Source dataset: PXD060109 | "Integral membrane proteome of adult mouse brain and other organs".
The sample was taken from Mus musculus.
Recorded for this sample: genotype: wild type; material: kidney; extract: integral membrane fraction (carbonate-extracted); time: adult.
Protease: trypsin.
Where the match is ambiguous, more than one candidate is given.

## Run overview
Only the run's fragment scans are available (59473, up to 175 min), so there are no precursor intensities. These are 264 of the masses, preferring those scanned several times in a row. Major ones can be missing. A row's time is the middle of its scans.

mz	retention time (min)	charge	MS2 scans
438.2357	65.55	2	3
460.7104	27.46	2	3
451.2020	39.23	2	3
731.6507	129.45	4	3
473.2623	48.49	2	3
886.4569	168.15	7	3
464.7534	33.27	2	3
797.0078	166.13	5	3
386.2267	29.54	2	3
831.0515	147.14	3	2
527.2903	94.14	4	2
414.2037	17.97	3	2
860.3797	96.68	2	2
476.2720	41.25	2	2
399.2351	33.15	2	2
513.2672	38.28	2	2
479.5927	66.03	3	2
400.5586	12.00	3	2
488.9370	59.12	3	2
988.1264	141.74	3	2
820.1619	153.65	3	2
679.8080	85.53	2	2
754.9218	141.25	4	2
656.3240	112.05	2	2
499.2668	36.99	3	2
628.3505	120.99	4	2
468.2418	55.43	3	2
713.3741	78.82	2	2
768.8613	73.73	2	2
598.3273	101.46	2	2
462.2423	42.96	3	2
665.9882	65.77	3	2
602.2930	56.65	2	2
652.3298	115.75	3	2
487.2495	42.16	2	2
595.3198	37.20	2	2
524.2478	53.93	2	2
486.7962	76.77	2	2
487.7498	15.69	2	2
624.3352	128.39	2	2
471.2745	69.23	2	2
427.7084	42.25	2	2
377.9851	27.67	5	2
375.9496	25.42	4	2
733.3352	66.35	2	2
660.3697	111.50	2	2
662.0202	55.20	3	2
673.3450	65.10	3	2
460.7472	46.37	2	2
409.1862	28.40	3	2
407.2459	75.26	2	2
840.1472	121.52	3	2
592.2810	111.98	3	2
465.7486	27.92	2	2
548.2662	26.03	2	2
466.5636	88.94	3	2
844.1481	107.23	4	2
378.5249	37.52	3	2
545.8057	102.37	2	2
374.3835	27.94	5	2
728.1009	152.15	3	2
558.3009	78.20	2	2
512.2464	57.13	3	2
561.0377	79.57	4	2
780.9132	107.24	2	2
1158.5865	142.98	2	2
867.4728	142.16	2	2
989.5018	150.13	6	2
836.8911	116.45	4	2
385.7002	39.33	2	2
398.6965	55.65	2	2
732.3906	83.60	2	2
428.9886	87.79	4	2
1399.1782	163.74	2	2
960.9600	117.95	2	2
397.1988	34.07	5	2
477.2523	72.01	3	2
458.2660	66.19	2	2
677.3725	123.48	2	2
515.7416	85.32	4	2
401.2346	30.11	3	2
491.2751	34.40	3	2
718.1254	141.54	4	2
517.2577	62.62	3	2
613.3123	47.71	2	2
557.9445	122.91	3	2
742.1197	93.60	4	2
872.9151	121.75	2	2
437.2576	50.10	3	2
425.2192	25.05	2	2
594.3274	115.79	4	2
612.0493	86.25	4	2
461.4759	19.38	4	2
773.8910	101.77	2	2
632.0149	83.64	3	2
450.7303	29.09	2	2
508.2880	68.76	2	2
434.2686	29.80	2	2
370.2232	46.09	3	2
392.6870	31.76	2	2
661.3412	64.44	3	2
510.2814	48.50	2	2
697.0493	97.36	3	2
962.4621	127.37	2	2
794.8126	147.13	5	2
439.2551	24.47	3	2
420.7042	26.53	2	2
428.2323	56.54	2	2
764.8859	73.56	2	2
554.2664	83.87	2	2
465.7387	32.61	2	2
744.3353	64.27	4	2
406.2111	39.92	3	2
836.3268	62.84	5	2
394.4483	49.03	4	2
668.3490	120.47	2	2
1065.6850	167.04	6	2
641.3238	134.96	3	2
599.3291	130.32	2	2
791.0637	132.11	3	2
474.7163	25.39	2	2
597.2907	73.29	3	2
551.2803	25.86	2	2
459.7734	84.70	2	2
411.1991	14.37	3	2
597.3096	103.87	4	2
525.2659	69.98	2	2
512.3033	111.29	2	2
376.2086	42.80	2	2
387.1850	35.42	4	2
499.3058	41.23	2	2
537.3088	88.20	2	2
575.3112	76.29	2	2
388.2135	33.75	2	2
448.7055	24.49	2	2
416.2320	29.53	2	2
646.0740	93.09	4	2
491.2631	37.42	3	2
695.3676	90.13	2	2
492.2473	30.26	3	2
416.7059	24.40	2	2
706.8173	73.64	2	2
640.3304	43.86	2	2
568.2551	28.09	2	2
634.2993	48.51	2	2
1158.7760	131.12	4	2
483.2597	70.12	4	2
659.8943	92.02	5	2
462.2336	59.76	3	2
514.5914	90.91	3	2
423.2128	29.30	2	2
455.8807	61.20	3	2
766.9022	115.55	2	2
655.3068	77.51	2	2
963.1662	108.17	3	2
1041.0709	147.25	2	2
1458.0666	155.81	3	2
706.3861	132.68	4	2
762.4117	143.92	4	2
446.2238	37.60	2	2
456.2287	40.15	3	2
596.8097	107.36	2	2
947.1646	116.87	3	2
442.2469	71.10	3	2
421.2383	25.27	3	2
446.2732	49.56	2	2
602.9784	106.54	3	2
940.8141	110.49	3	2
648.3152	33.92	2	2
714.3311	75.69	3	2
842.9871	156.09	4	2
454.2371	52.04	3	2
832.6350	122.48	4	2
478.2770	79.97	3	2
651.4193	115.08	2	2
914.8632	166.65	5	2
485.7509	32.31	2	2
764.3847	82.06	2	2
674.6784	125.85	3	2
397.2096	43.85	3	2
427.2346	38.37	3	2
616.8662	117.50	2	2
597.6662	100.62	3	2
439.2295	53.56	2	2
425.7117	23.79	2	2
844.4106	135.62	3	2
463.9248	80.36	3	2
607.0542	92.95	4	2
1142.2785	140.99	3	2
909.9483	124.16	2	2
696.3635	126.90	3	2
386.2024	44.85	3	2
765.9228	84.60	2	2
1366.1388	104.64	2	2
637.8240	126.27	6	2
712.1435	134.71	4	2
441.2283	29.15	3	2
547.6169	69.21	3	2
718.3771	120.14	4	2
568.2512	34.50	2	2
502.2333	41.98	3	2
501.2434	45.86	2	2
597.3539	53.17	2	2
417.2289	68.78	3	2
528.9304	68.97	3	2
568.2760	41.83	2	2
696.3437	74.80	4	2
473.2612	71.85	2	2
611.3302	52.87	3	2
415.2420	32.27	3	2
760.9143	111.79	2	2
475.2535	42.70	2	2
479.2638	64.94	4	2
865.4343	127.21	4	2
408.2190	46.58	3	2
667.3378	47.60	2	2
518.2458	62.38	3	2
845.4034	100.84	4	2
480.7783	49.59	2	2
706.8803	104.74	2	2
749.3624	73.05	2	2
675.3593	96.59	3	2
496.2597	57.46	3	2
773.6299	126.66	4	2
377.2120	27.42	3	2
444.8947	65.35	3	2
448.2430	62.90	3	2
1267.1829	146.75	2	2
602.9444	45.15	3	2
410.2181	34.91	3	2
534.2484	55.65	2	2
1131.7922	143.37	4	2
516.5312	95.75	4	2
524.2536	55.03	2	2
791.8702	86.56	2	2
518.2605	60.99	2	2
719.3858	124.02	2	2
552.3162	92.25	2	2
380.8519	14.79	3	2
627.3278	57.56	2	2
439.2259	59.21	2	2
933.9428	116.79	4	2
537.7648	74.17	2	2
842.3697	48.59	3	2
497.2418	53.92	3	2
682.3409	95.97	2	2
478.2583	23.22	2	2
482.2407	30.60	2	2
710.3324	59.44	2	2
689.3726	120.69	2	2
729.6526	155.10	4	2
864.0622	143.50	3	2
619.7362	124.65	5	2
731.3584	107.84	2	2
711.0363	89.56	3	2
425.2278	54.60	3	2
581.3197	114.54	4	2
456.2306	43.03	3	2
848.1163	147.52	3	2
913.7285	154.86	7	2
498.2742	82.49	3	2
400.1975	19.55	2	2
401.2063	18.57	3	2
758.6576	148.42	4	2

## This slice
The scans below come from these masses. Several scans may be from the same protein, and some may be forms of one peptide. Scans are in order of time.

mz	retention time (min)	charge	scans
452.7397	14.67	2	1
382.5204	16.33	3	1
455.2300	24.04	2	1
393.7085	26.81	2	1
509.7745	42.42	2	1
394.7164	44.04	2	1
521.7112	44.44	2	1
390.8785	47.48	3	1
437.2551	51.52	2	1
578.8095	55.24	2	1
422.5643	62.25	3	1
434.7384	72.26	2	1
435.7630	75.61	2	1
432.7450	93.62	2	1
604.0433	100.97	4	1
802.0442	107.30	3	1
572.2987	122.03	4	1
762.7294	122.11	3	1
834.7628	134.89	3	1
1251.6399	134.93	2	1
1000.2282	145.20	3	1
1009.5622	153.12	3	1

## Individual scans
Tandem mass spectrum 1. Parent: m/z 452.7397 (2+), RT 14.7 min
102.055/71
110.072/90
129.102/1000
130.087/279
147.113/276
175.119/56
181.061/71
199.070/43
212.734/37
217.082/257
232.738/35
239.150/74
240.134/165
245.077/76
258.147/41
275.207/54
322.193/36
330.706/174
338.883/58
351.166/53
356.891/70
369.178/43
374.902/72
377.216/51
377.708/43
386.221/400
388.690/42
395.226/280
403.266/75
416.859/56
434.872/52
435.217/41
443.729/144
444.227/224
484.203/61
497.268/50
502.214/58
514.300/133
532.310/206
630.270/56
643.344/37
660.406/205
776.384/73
Ion assignments: 147.113 = y(1) +K, 275.207 = y(2) +K, 403.266 = y(3) +Q, 776.384 = y(6) +ET[Formyl]D, 388.690 = y(6)^2, 258.147 = b(2) +KE, 502.214 = b(4) +T[Formyl]D, 630.270 = b(5) +Q, 129.102 = y(1)-H2O, 130.087 = y(1)-NH3, 240.134 = b(2)-H2O, 369.178 = b(3)-H2O, 484.203 = b(4)-H2O, 443.729 = precursor-H2O^2, 444.227 = precursor-NH3^2, 102.055 = Imm-E
Suggested sequence: KET[Formyl]DQKK
Match probability: 85%
Source protein: Cytoplasmic dynein 1 intermediate chain 2 (Dync1i2, O88487)

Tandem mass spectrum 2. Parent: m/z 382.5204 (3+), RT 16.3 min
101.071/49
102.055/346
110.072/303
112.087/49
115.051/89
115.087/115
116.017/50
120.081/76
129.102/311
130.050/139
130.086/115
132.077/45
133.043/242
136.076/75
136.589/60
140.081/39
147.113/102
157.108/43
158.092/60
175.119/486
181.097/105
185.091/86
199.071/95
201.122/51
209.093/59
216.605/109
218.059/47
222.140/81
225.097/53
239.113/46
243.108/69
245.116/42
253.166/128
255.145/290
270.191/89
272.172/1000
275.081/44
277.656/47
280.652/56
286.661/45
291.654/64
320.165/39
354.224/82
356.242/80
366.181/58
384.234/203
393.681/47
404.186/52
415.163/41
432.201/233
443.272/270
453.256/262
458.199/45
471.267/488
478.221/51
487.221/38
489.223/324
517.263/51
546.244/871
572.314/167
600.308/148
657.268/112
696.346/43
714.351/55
Ion assignments: 175.119 = y(1) +R, 272.172 = y(2) +P, 136.589 = y(2)^2, 432.201 = y(3) +C[Carbamidomethyl], 216.605 = y(3)^2, 489.223 = y(4) +G, 245.116 = y(4)^2, 546.244 = y(5) +G, 270.191 = b(2) +IR, 384.234 = b(4) +GG, 471.267 = b(5) +S, 600.308 = b(6) +E, 714.351 = b(8) +GG, 157.108 = y(1)-H2O, 158.092 = y(1)-NH3, 255.145 = y(2)-NH3, 253.166 = b(2)-NH3, 453.256 = b(5)-H2O, 291.654 = b(6)-H2O^2, 320.165 = b(7)-H2O^2, 696.346 = b(8)-H2O, 356.242 = a(4), 443.272 = a(5), 572.314 = a(6), 115.051 = int(GG), 218.059 = int(GC[Carbamidomethyl]), 275.081 = int(GGC[Carbamidomethyl]), 102.055 = Imm-E, 112.087 = Imm-R-NH3, 133.043 = Imm-C(cam)
Suggested sequence: IRGGSEGGC[Carbamidomethyl]PR
Match probability: 99%
Source protein: Stromal cell-derived factor 2-like protein 1 (Sdf2l1, Q9ESP1)

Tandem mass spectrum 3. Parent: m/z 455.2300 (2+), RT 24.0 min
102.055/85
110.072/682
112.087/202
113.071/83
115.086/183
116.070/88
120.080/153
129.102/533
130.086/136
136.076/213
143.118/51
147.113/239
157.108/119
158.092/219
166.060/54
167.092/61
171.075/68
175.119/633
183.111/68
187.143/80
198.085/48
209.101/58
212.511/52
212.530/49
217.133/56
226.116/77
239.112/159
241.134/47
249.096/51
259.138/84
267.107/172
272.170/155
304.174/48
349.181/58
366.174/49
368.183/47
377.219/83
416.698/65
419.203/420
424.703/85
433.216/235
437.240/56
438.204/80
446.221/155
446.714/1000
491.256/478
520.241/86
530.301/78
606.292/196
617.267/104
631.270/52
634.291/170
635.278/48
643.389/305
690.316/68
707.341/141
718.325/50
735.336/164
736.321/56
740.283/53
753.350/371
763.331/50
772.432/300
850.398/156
Ion assignments: 175.119 = y(1) +R, 491.256 = y(4) +TNT, 606.292 = y(5) +D, 753.350 = y(6) +F, 304.174 = b(2) +RF, 419.203 = b(3) +D, 520.241 = b(4) +T, 634.291 = b(5) +N, 735.336 = b(6) +T, 157.108 = y(1)-H2O, 158.092 = y(1)-NH3, 259.138 = y(2)-NH3, 736.321 = y(6)-NH3, 617.267 = b(5)-NH3, 718.325 = b(6)-NH3, 707.341 = a(6), 446.221 = precursor-H2O^2, 446.714 = precursor-NH3^2, 112.087 = Imm-R-NH3, 120.080 = Imm-F
Suggested sequence: RFDTNTR
Match probability: 99%
Source protein: E3 ubiquitin-protein ligase TRIM7 (Trim7, Q923T7)

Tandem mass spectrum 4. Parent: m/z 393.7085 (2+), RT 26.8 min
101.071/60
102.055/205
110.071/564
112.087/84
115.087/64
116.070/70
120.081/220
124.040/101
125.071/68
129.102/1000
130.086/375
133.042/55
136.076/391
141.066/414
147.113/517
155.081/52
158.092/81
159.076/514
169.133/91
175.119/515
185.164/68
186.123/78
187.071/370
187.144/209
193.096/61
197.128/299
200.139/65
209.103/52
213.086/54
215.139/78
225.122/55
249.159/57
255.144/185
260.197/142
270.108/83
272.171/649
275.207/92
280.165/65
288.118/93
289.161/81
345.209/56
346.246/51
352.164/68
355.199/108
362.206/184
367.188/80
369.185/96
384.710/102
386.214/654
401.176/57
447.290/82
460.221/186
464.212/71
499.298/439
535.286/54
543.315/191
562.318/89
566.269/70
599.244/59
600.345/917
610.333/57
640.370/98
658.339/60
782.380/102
Ion assignments: 175.119 = y(1) +R, 272.171 = y(2) +P, 386.214 = y(3) +N, 499.298 = y(4) +L, 600.345 = y(5) +T, 187.071 = b(2) +GE, 288.118 = b(3) +T, 158.092 = y(1)-NH3, 255.144 = y(2)-NH3, 369.185 = y(3)-NH3, 270.108 = b(3)-H2O, 159.076 = a(2), 102.055 = Imm-E, 112.087 = Imm-R-NH3
Suggested sequence: GETLNPR
Match probability: 98%
Source protein: Retinol dehydrogenase 13 (Rdh13, Q8CEE7)

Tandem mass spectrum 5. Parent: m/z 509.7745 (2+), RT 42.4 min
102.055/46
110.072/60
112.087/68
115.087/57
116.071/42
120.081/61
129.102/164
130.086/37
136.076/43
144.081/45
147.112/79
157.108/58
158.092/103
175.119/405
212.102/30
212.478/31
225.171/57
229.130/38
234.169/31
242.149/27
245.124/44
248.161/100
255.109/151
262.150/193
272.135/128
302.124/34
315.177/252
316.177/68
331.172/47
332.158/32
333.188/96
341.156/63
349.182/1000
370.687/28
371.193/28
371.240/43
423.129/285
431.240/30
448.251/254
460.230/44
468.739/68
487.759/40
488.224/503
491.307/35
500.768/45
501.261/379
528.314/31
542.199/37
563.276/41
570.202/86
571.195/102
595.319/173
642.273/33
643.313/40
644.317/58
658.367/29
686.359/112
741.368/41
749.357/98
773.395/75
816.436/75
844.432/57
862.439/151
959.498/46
Ion assignments: 175.119 = y(1) +R, 333.188 = y(3) +SA, 563.276 = y(5) +TE, 749.357 = y(6) +W, 862.439 = y(7) +L, 686.359 = b(5), 773.395 = b(6) +S, 844.432 = b(7) +A, 157.108 = y(1)-H2O, 158.092 = y(1)-NH3, 229.130 = y(2)-NH3, 315.177 = y(3)-H2O, 658.367 = a(5), 816.436 = a(7), 500.768 = precursor-H2O^2, 501.261 = precursor-NH3^2, 102.055 = Imm-E, 112.087 = Imm-R-NH3
Suggested sequence: RLWTESAR
Match probability: 99%
Source protein: Retinol dehydrogenase 13 (Rdh13, Q8CEE7)

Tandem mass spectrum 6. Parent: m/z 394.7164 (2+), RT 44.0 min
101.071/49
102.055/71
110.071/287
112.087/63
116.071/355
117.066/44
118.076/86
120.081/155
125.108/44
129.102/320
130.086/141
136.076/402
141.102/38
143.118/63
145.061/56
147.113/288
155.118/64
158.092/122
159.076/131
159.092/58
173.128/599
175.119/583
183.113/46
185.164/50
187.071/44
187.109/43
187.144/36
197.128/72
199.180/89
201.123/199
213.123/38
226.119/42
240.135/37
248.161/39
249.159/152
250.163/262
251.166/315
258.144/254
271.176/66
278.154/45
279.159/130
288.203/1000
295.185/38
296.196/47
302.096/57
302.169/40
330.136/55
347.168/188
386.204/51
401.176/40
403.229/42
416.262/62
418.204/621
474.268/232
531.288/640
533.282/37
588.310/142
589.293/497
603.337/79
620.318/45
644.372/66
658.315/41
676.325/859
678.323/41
Ion assignments: 175.119 = y(1) +R, 347.168 = y(3) +GD, 418.204 = y(4) +A, 531.288 = y(5) +L, 644.372 = y(6) +L, 145.061 = b(2) +SG, 258.144 = b(3) +L, 158.092 = y(1)-NH3, 401.176 = y(4)-NH3, 240.135 = b(3)-H2O, 117.066 = a(2), 386.204 = precursor-NH3^2, 112.087 = Imm-R-NH3
Suggested sequence: SGLLAGDR
Match probability: 80%

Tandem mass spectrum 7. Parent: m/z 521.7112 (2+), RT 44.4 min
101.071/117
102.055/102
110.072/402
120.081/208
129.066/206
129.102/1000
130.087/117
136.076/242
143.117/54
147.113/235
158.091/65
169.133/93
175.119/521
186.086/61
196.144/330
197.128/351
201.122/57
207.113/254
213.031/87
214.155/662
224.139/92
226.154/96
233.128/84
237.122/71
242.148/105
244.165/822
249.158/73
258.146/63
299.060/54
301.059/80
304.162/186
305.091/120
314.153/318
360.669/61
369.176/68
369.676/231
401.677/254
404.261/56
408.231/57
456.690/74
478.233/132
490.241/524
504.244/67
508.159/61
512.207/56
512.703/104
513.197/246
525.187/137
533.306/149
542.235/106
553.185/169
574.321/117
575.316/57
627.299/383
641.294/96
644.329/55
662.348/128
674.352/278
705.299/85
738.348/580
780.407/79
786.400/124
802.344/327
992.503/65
Ion assignments: 175.119 = y(1) +R, 304.162 = y(2) +E, 490.241 = y(3) +W, 627.299 = y(4) +H, 314.153 = y(4)^2, 305.091 = b(3) +C[Carbamidomethyl]SG, 553.185 = b(5) +Q[Ammonia-loss]H, 158.091 = y(1)-NH3, 525.187 = a(5), 512.703 = precursor-H2O^2, 513.197 = precursor-NH3^2, 102.055 = Imm-E, 110.072 = Imm-H
Suggested sequence: C[Carbamidomethyl]SGQ[Ammonia-loss]HWER
Match probability: 90%
Source protein: Stromal cell-derived factor 2-like protein 1 (Sdf2l1, Q9ESP1)

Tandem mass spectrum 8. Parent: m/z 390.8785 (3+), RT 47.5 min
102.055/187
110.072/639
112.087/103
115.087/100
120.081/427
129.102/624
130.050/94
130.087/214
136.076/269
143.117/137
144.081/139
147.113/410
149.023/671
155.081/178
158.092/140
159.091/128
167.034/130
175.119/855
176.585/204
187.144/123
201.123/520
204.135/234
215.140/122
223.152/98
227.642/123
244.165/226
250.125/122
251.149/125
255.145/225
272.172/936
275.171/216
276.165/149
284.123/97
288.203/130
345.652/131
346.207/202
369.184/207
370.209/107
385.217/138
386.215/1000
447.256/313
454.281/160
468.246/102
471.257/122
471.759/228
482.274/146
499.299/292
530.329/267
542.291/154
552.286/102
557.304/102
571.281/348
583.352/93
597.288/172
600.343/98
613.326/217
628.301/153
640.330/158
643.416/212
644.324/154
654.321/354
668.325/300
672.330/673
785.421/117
Relative to scan 4, the neutral mass is about 384.21 Da heavier. The peaks in common include that scan's y(1), y(2), y(3), y(4) and y(5). Moved by the same mass: that scan's b(2) to 571.281 (b(5) here), b(3) to 672.330 (b(6) here).
Ion assignments: 175.119 = y(1) +R, 272.172 = y(2) +P, 386.215 = y(3) +N, 499.299 = y(4) +L, 600.343 = y(5) +T, 471.759 = y(8)^2 +RGE, 385.217 = b(3) +DIR, 571.281 = b(5) +GE, 672.330 = b(6) +T, 785.421 = b(7) +L, 158.092 = y(1)-NH3, 255.145 = y(2)-NH3, 369.184 = y(3)-NH3, 482.274 = y(4)-NH3, 654.321 = b(6)-H2O, 201.123 = a(2), 102.055 = Imm-E, 112.087 = Imm-R-NH3
Suggested sequence: DIRGETLNPR
Match probability: 99%
Source protein: Retinol dehydrogenase 13 (Rdh13, Q8CEE7)

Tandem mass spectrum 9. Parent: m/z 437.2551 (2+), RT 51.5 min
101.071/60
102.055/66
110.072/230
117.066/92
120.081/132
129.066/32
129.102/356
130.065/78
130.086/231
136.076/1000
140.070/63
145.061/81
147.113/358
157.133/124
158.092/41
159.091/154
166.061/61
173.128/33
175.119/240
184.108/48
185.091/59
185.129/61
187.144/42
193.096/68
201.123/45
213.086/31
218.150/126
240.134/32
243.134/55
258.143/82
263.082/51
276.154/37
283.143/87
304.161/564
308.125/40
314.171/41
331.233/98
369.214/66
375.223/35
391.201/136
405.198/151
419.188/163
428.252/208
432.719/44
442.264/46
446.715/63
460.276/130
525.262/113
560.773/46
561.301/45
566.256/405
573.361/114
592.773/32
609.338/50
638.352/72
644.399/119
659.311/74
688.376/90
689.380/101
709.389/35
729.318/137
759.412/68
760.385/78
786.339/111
Ion assignments: 147.113 = y(1) +K, 218.150 = y(2) +A, 331.233 = y(3) +L, 460.276 = y(4) +E, 573.361 = y(5) +L, 644.399 = y(6) +A, 129.102 = y(1)-H2O, 130.086 = y(1)-NH3, 201.123 = y(2)-NH3, 442.264 = y(4)-H2O, 213.086 = b(2)-NH3, 283.143 = b(3)-H2O, 525.262 = b(5)-H2O, 638.352 = b(6)-H2O, 709.389 = b(7)-H2O, 101.071 = a(1), 428.252 = precursor-H2O^2, 314.171 = int(ALE), 102.055 = Imm-E
Suggested sequence: QTALELAK
Match probability: 99%
Source protein: Retinol dehydrogenase 13 (Rdh13, Q8CEE7)

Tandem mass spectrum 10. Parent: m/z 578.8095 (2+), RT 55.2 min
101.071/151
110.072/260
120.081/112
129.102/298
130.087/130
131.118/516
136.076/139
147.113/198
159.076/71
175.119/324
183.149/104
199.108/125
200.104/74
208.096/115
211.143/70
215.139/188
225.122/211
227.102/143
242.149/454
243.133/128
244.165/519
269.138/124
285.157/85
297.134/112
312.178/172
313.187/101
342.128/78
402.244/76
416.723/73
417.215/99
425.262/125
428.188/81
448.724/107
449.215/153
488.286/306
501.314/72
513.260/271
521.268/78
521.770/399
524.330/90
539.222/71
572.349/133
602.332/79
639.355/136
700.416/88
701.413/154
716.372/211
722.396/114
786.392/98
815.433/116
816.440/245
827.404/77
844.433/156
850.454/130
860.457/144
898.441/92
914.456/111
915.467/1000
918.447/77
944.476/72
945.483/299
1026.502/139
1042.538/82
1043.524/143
Ion assignments: 147.113 = y(1) +K, 244.165 = y(2) +P, 488.286 = y(4) +PF, 602.332 = y(5) +N, 716.372 = y(6) +N, 844.433 = y(7) +Q, 915.467 = y(8) +A, 1043.524 = y(9) +Q, 242.149 = b(2) +LQ, 313.187 = b(3) +A, 129.102 = y(1)-H2O, 130.087 = y(1)-NH3, 827.404 = y(7)-NH3, 898.441 = y(8)-NH3, 1026.502 = y(9)-NH3, 225.122 = b(2)-NH3, 428.188 = int(AQNN), 101.071 = Imm-Q, 120.081 = Imm-F
Suggested sequence: LQAQNNPFPK
Match probability: 99%
Source protein: Mitochondrial glutathione transporter SLC25A40 (Slc25a40, Q8BGP6)
Likely also present: LPEDQAVINR, 2+, precursor 577.81. Ions: 175.119 = y(1), 211.143 = b(2), 402.244 = y(3), 501.314 = y(4), 572.349 = y(5), 815.433 = y(7), 944.476 = y(8)

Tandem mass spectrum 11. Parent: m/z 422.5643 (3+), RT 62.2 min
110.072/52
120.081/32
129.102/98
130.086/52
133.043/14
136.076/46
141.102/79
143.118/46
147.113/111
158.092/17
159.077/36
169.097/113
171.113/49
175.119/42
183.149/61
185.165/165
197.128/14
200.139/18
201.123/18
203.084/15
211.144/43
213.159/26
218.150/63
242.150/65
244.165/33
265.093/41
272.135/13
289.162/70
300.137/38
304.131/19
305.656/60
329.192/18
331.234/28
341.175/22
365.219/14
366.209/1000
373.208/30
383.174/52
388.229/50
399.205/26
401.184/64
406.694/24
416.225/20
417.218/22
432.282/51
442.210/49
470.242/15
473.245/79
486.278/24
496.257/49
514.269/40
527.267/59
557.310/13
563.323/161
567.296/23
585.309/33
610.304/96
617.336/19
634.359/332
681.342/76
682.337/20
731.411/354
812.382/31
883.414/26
Ion assignments: 175.119 = y(1) +R, 329.192 = y(3) +PG, 416.225 = y(4) +S, 473.245 = y(5) +G, 610.304 = y(6) +H, 305.656 = y(6)^2, 681.342 = y(7) +A, 341.175 = y(7)^2, 812.382 = y(8) +M, 406.694 = y(8)^2, 883.414 = y(9) +A, 442.210 = y(9)^2, 527.267 = y(11)^2 +GL, 213.159 = b(2) +LV, 158.092 = y(1)-NH3, 185.165 = a(2), 110.072 = Imm-H
Suggested sequence: LVGLAMAHGSPGR
Match probability: 99%
Source protein: Retinol dehydrogenase 13 (Rdh13, Q8CEE7)
Likely also present: IPAMTIAK, 2+, precursor 422.75. Ions: 147.113 = y(1), 211.144 = b(2), 218.150 = y(2), 331.234 = y(3), 432.282 = y(4), 514.269 = b(5), 563.323 = y(5), 634.359 = y(6), 731.411 = y(7)

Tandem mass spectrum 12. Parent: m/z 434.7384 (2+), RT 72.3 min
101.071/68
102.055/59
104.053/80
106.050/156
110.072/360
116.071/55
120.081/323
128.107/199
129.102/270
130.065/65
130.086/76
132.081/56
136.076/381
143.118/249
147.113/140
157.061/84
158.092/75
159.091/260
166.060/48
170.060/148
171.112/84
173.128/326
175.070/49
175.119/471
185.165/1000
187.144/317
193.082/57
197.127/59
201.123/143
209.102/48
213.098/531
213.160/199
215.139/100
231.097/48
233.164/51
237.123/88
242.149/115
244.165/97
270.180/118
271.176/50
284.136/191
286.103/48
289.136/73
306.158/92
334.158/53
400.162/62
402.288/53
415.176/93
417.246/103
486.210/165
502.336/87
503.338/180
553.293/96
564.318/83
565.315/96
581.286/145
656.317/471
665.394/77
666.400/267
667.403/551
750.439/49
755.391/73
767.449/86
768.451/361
Against scan 11, the neutral mass is about 397.21 Da lighter. The peaks in common include scan 11's b(2). Shifted by that mass: that scan's y(6) to 213.098 (y(2) here), y(7) to 284.136 (y(3) here), y(8) to 415.176 (y(4) here), y(9) to 486.210 (y(5) here).
Ion assignments: 213.098 = y(2) +HG, 284.136 = y(3) +A, 415.176 = y(4) +M, 486.210 = y(5) +A, 656.317 = y(7) +GL, 755.391 = y(8) +V, 213.160 = b(2) +LV, 270.180 = b(3) +G, 185.165 = a(2), 242.149 = int(GLA), 104.053 = Imm-M, 110.072 = Imm-H
Suggested sequence: LVGLAMAHG
Match probability: 99%
Source protein: Retinol dehydrogenase 13 (Rdh13, Q8CEE7)

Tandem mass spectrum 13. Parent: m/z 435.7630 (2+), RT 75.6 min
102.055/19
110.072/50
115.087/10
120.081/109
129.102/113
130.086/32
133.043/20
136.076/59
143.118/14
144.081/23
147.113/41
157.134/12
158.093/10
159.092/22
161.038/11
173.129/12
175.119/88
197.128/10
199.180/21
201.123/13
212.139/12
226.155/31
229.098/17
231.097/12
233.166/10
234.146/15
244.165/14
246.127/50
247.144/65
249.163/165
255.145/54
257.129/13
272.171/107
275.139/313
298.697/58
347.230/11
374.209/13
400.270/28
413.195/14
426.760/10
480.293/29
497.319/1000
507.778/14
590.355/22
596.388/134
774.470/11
Ion assignments: none
Suggested sequence: unknown

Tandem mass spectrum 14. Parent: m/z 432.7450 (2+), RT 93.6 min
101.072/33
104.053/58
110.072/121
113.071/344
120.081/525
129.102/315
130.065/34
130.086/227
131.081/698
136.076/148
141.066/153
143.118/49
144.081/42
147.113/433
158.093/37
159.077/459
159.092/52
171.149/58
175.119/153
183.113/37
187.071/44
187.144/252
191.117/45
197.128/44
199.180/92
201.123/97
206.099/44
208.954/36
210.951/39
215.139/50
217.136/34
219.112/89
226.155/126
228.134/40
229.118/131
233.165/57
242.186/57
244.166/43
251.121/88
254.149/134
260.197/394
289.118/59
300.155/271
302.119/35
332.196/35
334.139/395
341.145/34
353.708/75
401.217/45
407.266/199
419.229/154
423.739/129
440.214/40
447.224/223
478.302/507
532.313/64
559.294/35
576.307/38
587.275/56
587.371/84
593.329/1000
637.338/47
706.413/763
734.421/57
Ion assignments: 147.113 = y(1) +K, 260.197 = y(2) +L, 407.266 = y(3) +F, 478.302 = y(4) +A, 593.329 = y(5) +D, 706.413 = y(6) +L, 353.708 = y(6)^2, 159.077 = b(2) +GT, 129.102 = y(1)-H2O, 130.086 = y(1)-NH3, 242.186 = y(2)-H2O, 576.307 = y(5)-NH3, 141.066 = b(2)-H2O, 254.149 = b(3)-H2O, 440.214 = b(5)-H2O, 131.081 = a(2), 244.166 = a(3), 423.739 = precursor-H2O^2, 187.071 = int(DA), 187.144 = int(TL-CO), 191.117 = int(AF-CO), 197.128 = int(TL-H2O), 201.123 = int(LD-CO), 215.139 = int(TL), 219.112 = int(AF), 229.118 = int(LD), 300.155 = int(LDA), 332.196 = int(AFL), 334.139 = int(DAF), 447.224 = int(LDAF), 120.081 = Imm-F
Suggested sequence: GTLDAFLK
Match probability: 99%
Source protein: Mitochondrial glutathione transporter SLC25A40 (Slc25a40, Q8BGP6)

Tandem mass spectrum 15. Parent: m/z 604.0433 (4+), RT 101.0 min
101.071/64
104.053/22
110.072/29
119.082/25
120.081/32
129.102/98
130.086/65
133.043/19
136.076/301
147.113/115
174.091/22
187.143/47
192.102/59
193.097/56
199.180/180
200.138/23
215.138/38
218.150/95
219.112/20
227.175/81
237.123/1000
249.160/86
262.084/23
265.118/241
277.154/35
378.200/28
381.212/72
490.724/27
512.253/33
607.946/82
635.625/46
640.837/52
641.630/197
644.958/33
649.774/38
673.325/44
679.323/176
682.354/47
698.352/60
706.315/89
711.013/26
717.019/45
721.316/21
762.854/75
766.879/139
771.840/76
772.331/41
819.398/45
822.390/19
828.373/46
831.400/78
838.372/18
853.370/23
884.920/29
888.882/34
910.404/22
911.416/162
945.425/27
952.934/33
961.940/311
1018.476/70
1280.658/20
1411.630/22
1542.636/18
Ion assignments: 147.113 = y(1) +K, 218.150 = y(2) +A, 381.212 = y(3) +Y, 512.253 = y(4) +M, 682.354 = y(6) +GI, 1280.658 = y(11), 640.837 = y(11)^2, 698.352 = y(12)^2 +D, 766.879 = y(13)^2 +H, 831.400 = y(14)^2 +E, 911.416 = y(15)^2 +C[Carbamidomethyl], 607.946 = y(15)^3, 961.940 = y(16)^2 +T, 641.630 = y(16)^3, 679.323 = y(17)^3 +L, 717.019 = y(18)^3 +I, 265.118 = b(2) +TY, 378.200 = b(3) +I, 673.325 = b(11)^2, 129.102 = y(1)-H2O, 130.086 = y(1)-NH3, 200.138 = y(2)-H2O, 822.390 = y(14)-H2O^2, 952.934 = y(16)-H2O^2, 237.123 = a(2), 187.143 = int(LT-CO), 199.180 = int(IL-CO), 215.138 = int(LT), 227.175 = int(IL), 249.160 = int(YI-CO), 262.084 = int(TC[Carbamidomethyl]), 277.154 = int(YI), 104.053 = Imm-M, 110.072 = Imm-H, 133.043 = Imm-C(cam), 136.076 = Imm-Y
Suggested sequence: TYILTC[Carbamidomethyl]EHDVLRDDGIMYAK
Match probability: 99%
Source protein: Neutral cholesterol ester hydrolase 1 (Nceh1, Q8BLF1)

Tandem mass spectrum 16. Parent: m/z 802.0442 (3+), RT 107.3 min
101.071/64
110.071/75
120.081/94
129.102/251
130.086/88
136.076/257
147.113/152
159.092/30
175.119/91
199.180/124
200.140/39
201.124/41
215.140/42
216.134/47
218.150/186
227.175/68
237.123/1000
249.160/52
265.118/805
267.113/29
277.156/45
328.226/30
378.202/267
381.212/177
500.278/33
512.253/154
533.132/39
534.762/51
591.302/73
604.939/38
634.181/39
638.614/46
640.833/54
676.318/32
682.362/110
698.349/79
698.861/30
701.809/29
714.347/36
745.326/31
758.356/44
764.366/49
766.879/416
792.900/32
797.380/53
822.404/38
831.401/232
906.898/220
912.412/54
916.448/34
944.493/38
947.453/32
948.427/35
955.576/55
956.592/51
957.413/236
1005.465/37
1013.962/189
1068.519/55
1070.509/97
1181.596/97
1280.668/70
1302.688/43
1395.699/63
Compared with scan 15, the neutral mass is about 9.03 Da lighter. Recurring here: scan 15's y(3), y(4), y(6), y(11), y(11)^2, y(12)^2, y(13)^2 and y(14)^2. Moved by the same mass, divided by the ion's charge: scan 15's y(15)^2 to 906.898, y(16)^2 to 957.413.
Ion assignments: 147.113 = y(1) +K, 218.150 = y(2) +A, 381.212 = y(3) +Y, 512.253 = y(4) +M, 682.362 = y(6) +GI, 797.380 = y(7) +D, 912.412 = y(8) +D, 1068.519 = y(9) +R, 534.762 = y(9)^2, 1181.596 = y(10) +L, 591.302 = y(10)^2, 1280.668 = y(11) +V, 640.833 = y(11)^2, 1395.699 = y(12) +D, 698.349 = y(12)^2, 766.879 = y(13)^2 +H, 831.401 = y(14)^2 +E, 906.898 = y(15)^2 +C[Trioxidation], 957.413 = y(16)^2 +T, 1013.962 = y(17)^2 +L, 1070.509 = y(18)^2 +I, 265.118 = b(2) +TY, 378.202 = b(3) +I, 129.102 = y(1)-H2O, 130.086 = y(1)-NH3, 200.140 = y(2)-H2O, 201.124 = y(2)-NH3, 237.123 = a(2), 199.180 = int(IL-CO), 215.140 = int(LT), 227.175 = int(IL), 249.160 = int(YI-CO), 277.156 = int(YI), 533.132 = int(C[Trioxidation]EHD), 110.071 = Imm-H, 136.076 = Imm-Y
Suggested sequence: TYILTC[Trioxidation]EHDVLRDDGIMYAK
Match probability: 90%
Source protein: Neutral cholesterol ester hydrolase 1 (Nceh1, Q8BLF1)

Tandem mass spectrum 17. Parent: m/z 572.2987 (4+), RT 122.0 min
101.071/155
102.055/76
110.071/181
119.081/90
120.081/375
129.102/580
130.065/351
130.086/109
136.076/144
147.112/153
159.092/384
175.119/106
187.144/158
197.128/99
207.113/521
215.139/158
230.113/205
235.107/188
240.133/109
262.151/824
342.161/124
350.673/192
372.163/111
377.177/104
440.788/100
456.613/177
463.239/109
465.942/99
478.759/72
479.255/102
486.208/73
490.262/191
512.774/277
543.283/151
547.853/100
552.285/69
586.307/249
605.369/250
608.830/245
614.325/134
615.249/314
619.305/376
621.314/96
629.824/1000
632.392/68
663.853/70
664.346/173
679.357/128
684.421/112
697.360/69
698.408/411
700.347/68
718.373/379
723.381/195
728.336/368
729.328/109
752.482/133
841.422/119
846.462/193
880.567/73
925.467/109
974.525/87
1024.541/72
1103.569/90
Ion assignments: 175.119 = y(1) +R, 262.151 = y(2) +S, 377.177 = y(3) +D, 490.262 = y(4) +L, 619.305 = y(5) +E, 718.373 = y(6) +V, 846.462 = y(7) +K, 974.525 = y(8) +Q, 1103.569 = y(9) +E, 552.285 = y(9)^2, 608.830 = y(10)^2 +L, 723.381 = y(12)^2 +TQ, 235.107 = b(2) +SF, 372.163 = b(3) +H, 486.208 = b(4) +N, 615.249 = b(5) +E, 728.336 = b(6) +L, 841.422 = b(7) +L, 478.759 = y(8)-H2O^2, 479.255 = y(8)-NH3^2, 543.283 = y(9)-H2O^2, 663.853 = y(11)-H2O^2, 664.346 = y(11)-NH3^2, 207.113 = a(2), 187.144 = int(LT-CO), 197.128 = int(LT-H2O), 215.139 = int(LT), 230.113 = int(TQ), 101.071 = Imm-Q, 102.055 = Imm-E, 110.071 = Imm-H, 120.081 = Imm-F
Suggested sequence: SFHNELLTQLEQKVELDSR
Match probability: 99%
Source protein: BAR/IMD domain-containing adapter protein 2 (Baiap2, Q8BKX1)

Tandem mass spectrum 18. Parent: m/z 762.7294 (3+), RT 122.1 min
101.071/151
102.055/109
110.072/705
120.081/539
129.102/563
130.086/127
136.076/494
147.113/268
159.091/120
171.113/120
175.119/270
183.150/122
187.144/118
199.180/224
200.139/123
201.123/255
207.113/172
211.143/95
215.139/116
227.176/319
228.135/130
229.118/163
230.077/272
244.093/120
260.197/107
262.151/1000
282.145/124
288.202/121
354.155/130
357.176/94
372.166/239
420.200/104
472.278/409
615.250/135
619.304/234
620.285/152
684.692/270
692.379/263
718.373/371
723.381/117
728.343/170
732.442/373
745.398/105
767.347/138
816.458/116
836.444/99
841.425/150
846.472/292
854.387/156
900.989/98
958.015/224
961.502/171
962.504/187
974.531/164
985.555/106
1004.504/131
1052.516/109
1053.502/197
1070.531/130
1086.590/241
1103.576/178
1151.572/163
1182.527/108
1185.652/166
The same neutral mass as scan 17, in a different charge state and at about the same time. Recurring here: scan 17's y(1), y(2), y(5), y(6), y(7), y(8), y(9) and y(12)^2.
Ion assignments: 175.119 = y(1) +R, 262.151 = y(2) +S, 619.304 = y(5) +ELD, 718.373 = y(6) +V, 846.472 = y(7) +K, 974.531 = y(8) +Q, 1103.576 = y(9) +E, 723.381 = y(12)^2 +TQL, 900.989 = y(15)^2 +ELL, 958.015 = y(16)^2 +N, 684.692 = y(17)^3 +H, 372.166 = b(3) +SFH, 615.250 = b(5) +NE, 728.343 = b(6) +L, 841.425 = b(7) +L, 1070.531 = b(9) +TQ, 354.155 = b(3)-H2O, 1052.516 = b(9)-H2O, 1053.502 = b(9)-NH3, 1004.504 = b(17)-NH3^2, 207.113 = a(2), 187.144 = int(LT-CO), 199.180 = int(LL-CO), 201.123 = int(VE-CO), 215.139 = int(LT), 227.176 = int(LL), 229.118 = int(VE), 244.093 = int(NE), 357.176 = int(NEL), 101.071 = Imm-Q, 102.055 = Imm-E, 110.072 = Imm-H, 120.081 = Imm-F
Suggested sequence: SFHNELLTQLEQKVELDSR
Match probability: 99%
Source protein: BAR/IMD domain-containing adapter protein 2 (Baiap2, Q8BKX1)

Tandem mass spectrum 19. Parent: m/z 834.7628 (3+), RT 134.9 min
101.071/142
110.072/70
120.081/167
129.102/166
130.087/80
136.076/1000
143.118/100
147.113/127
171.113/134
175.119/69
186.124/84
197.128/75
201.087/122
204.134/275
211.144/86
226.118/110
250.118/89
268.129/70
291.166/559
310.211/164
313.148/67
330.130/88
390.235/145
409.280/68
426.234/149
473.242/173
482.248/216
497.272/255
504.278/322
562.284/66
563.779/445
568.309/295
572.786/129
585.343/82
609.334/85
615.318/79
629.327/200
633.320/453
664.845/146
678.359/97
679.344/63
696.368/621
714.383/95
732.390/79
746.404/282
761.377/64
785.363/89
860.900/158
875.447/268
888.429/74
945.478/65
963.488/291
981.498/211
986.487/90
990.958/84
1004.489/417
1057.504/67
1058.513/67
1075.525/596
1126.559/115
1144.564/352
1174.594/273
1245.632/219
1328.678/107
Ion assignments: 147.113 = y(1) +K, 204.134 = y(2) +G, 291.166 = y(3) +S, 390.235 = y(4) +V, 504.278 = y(5) +N, 633.320 = y(6) +E, 746.404 = y(7) +L, 875.447 = y(8) +E, 1004.489 = y(9) +E, 1075.525 = y(10) +A, 1174.594 = y(11) +V, 1245.632 = y(12) +A, 313.148 = b(3) +SPQ, 426.234 = b(4) +L, 497.272 = b(5) +A, 568.309 = b(6) +A, 696.368 = b(7) +Q, 981.498 = b(10) +PST, 1144.564 = b(11) +Y, 1328.678 = b(13) +LA, 129.102 = y(1)-H2O, 130.087 = y(1)-NH3, 186.124 = y(2)-H2O, 986.487 = y(9)-H2O, 678.359 = b(7)-H2O, 679.344 = b(7)-NH3, 963.488 = b(10)-H2O, 1126.559 = b(11)-H2O, 143.118 = int(AV-CO), 171.113 = int(AV), 201.087 = int(AE), 226.118 = int(PQ), 330.130 = int(AEE), 562.284 = int(PSTYL), 609.334 = int(PQLAAQ), 101.071 = Imm-Q, 136.076 = Imm-Y
Suggested sequence: SPQLAAQPSTYLAVAEELENVSGK
Match probability: 98%
Source protein: Retinol dehydrogenase 13 (Rdh13, Q8CEE7)

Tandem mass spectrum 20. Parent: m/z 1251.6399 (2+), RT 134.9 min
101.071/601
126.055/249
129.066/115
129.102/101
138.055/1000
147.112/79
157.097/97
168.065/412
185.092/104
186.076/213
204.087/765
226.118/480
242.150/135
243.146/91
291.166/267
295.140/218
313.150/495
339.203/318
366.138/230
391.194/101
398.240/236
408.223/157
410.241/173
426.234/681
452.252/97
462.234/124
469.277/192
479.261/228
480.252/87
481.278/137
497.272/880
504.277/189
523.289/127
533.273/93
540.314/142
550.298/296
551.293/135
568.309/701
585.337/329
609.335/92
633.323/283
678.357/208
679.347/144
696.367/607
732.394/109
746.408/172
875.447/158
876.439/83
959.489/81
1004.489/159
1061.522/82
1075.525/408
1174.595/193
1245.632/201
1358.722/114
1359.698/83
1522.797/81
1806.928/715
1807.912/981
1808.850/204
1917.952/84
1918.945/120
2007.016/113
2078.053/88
The same neutral mass as scan 19, in a different charge state and at about the same time. Shared peaks include scan 19's y(5), y(6), y(7), y(8), y(9), y(10), y(11) and y(12).
Ion assignments: 147.112 = y(1) +K, 291.166 = y(3) +SG, 504.277 = y(5) +NV, 633.323 = y(6) +E, 746.408 = y(7) +L, 875.447 = y(8) +E, 1004.489 = y(9) +E, 1075.525 = y(10) +A, 1174.595 = y(11) +V, 1245.632 = y(12) +A, 1358.722 = y(13) +L, 185.092 = b(2) +SP, 313.150 = b(3) +Q, 426.234 = b(4) +L, 497.272 = b(5) +A, 568.309 = b(6) +A, 696.367 = b(7) +Q, 129.102 = y(1)-H2O, 1917.952 = y(18)-NH3, 295.140 = b(3)-H2O, 408.223 = b(4)-H2O, 479.261 = b(5)-H2O, 550.298 = b(6)-H2O, 678.357 = b(7)-H2O, 679.347 = b(7)-NH3, 157.097 = a(2), 398.240 = a(4), 469.277 = a(5), 540.314 = a(6), 226.118 = int(PQ), 242.150 = int(QL), 339.203 = int(PQL), 410.241 = int(PQLA), 481.278 = int(PQLAA), 609.335 = int(PQLAAQ), 101.071 = Imm-Q, 1918.945 = y(18)-NH3 isotope
Suggested sequence: SPQLAAQPSTYLAVAEELENVSGK
Match probability: 99%
Source protein: Retinol dehydrogenase 13 (Rdh13, Q8CEE7)

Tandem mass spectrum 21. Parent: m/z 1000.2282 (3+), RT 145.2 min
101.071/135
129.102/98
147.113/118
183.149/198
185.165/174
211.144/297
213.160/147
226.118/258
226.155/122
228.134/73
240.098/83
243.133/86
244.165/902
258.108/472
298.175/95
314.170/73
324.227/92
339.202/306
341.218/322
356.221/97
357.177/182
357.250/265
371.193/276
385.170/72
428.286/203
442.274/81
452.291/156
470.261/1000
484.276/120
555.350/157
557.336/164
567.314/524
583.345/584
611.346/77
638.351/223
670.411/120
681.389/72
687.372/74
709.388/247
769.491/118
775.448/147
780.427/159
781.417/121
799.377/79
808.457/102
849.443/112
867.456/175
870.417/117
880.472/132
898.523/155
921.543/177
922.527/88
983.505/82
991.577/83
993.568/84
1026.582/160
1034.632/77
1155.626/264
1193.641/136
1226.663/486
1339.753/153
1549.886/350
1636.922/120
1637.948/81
Ion assignments: 147.113 = y(1) +K, 244.165 = y(2) +P, 357.250 = y(3) +L, 428.286 = y(4) +A, 557.336 = y(5) +E, 670.411 = y(6) +L, 769.491 = y(7) +V, 898.523 = y(8) +E, 1026.582 = y(9) +Q, 1155.626 = y(10) +E, 1226.663 = y(11) +A, 1339.753 = y(12) +I, 1549.886 = y(14) +PL, 775.448 = y(14)^2, 1636.922 = y(15) +S, 213.160 = b(2) +IV, 341.218 = b(3) +Q, 470.261 = b(4) +E, 583.345 = b(5) +I, 808.457 = b(7) +PQ, 921.543 = b(8) +L, 1034.632 = b(9) +L, 129.102 = y(1)-H2O, 226.155 = y(2)-H2O, 185.165 = a(2), 555.350 = a(5), 183.149 = int(IP-CO), 211.144 = int(IP), 226.118 = int(PQ), 228.134 = int(VQ), 240.098 = int(QE-H2O), 243.133 = int(EI), 258.108 = int(QE), 298.175 = int(SPL), 314.170 = int(IAE), 324.227 = int(PLI), 339.202 = int(IPQ), 357.177 = int(VQE), 371.193 = int(QEI), 452.291 = int(IPQL), 567.314 = int(PQLLD), 638.351 = int(PQLLDA), 101.071 = Imm-Q
Suggested sequence: IVQEIPQLLDAAASPLIAEQEVLEALPK
Match probability: 99%
Source protein: Neutral cholesterol ester hydrolase 1 (Nceh1, Q8BLF1)

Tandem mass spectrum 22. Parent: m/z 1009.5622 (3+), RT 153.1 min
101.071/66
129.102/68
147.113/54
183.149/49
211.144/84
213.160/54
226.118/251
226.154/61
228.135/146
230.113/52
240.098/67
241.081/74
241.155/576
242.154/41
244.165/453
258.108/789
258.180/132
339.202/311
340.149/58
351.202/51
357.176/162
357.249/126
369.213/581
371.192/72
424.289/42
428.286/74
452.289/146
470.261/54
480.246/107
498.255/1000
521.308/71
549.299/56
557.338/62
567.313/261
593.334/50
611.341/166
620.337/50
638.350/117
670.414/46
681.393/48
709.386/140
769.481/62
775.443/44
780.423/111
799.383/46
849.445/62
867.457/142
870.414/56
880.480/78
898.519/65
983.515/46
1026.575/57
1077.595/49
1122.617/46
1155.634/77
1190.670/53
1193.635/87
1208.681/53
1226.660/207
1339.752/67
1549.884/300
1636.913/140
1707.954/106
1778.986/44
Relative to scan 21, the neutral mass is about 28.00 Da heavier. Shared peaks include that scan's y(8), y(9), y(10), y(11), y(12), y(14), y(14)^2 and y(15). Shifted by that mass: scan 21's b(2) to 241.155, b(3) to 369.213, b(4) to 498.255, b(5) to 611.341.
Ion assignments: 147.113 = y(1) +K, 244.165 = y(2) +P, 357.249 = y(3) +L, 428.286 = y(4) +A, 670.414 = y(6) +LE, 769.481 = y(7) +V, 898.519 = y(8) +E, 1026.575 = y(9) +Q, 1155.634 = y(10) +E, 1226.660 = y(11) +A, 1339.752 = y(12) +I, 1549.884 = y(14) +PL, 775.443 = y(14)^2, 1636.913 = y(15) +S, 1707.954 = y(16) +A, 1778.986 = y(17) +A, 1208.681 = y(23)^2, 241.155 = b(2) +[Formyl]-IV, 369.213 = b(3) +Q, 498.255 = b(4) +E, 611.341 = b(5) +I, 129.102 = y(1)-H2O, 226.154 = y(2)-H2O, 351.202 = b(3)-H2O, 480.246 = b(4)-H2O, 593.334 = b(5)-H2O, 213.160 = a(2), 470.261 = a(4), 183.149 = int(IP-CO), 211.144 = int(IP), 226.118 = int(PQ), 228.135 = int(VQ), 230.113 = int(AAS), 240.098 = int(QE-H2O), 258.108 = int(QE), 339.202 = int(IPQ), 357.176 = int(VQE), 371.192 = int(QEI), 452.289 = int(IPQL), 567.313 = int(PQLLD), 638.350 = int(PQLLDA), 101.071 = Imm-Q
Suggested sequence: [Formyl]-IVQEIPQLLDAAASPLIAEQEVLEALPK
Match probability: 90%
Source protein: Neutral cholesterol ester hydrolase 1 (Nceh1, Q8BLF1)

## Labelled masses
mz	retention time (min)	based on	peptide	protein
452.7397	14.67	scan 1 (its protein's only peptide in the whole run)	KET[Formyl]DQKK	Dync1i2 (rests on one peptide)
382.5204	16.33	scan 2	IRGGSEGGC[Carbamidomethyl]PR	Sdf2l1
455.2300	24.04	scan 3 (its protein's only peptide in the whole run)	RFDTNTR	Trim7 (rests on one peptide)
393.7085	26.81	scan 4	GETLNPR	Rdh13
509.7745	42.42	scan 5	RLWTESAR	Rdh13
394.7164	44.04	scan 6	SGLLAGDR (uncertain)	-
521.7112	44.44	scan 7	C[Carbamidomethyl]SGQ[Ammonia-loss]HWER	Sdf2l1
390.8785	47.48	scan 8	DIRGETLNPR	Rdh13
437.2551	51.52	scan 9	QTALELAK	Rdh13
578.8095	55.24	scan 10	LQAQNNPFPK	Slc25a40
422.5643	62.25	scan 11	LVGLAMAHGSPGR	Rdh13
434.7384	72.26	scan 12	LVGLAMAHG	Rdh13
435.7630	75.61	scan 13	unlabelled	-
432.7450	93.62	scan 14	GTLDAFLK	Slc25a40
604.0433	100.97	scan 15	TYILTC[Carbamidomethyl]EHDVLRDDGIMYAK	Nceh1
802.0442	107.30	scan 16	TYILTC[Trioxidation]EHDVLRDDGIMYAK	Nceh1
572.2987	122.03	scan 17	SFHNELLTQLEQKVELDSR	Baiap2
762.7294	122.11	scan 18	SFHNELLTQLEQKVELDSR	Baiap2
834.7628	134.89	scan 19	SPQLAAQPSTYLAVAEELENVSGK	Rdh13
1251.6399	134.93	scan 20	SPQLAAQPSTYLAVAEELENVSGK	Rdh13
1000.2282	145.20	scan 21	IVQEIPQLLDAAASPLIAEQEVLEALPK	Nceh1
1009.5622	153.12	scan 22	[Formyl]-IVQEIPQLLDAAASPLIAEQEVLEALPK	Nceh1

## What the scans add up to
- Scans 2 and 7: 2 peptides of Stromal cell-derived factor 2-like protein 1 (Sdf2l1, Q9ESP1). These scans cover residues 84-94 and 149-156 of its 221 residues.
- Scans 4, 5, 8, 9, 11, 12, 19 and 20: 7 peptides of Retinol dehydrogenase 13 (Rdh13, Q8CEE7). These scans cover residues 53-60, 81-90, 263-286 and 308-328 of its 334 residues.
- Scans 10 and 14: 2 peptides of Mitochondrial glutathione transporter SLC25A40 (Slc25a40, Q8BGP6). These scans cover residues 44-53 and 87-94 of its 337 residues.
- Scans 15, 16, 21 and 22: 2 peptides of Neutral cholesterol ester hydrolase 1 (Nceh1, Q8BLF1). These scans cover residues 312-359 of its 408 residues.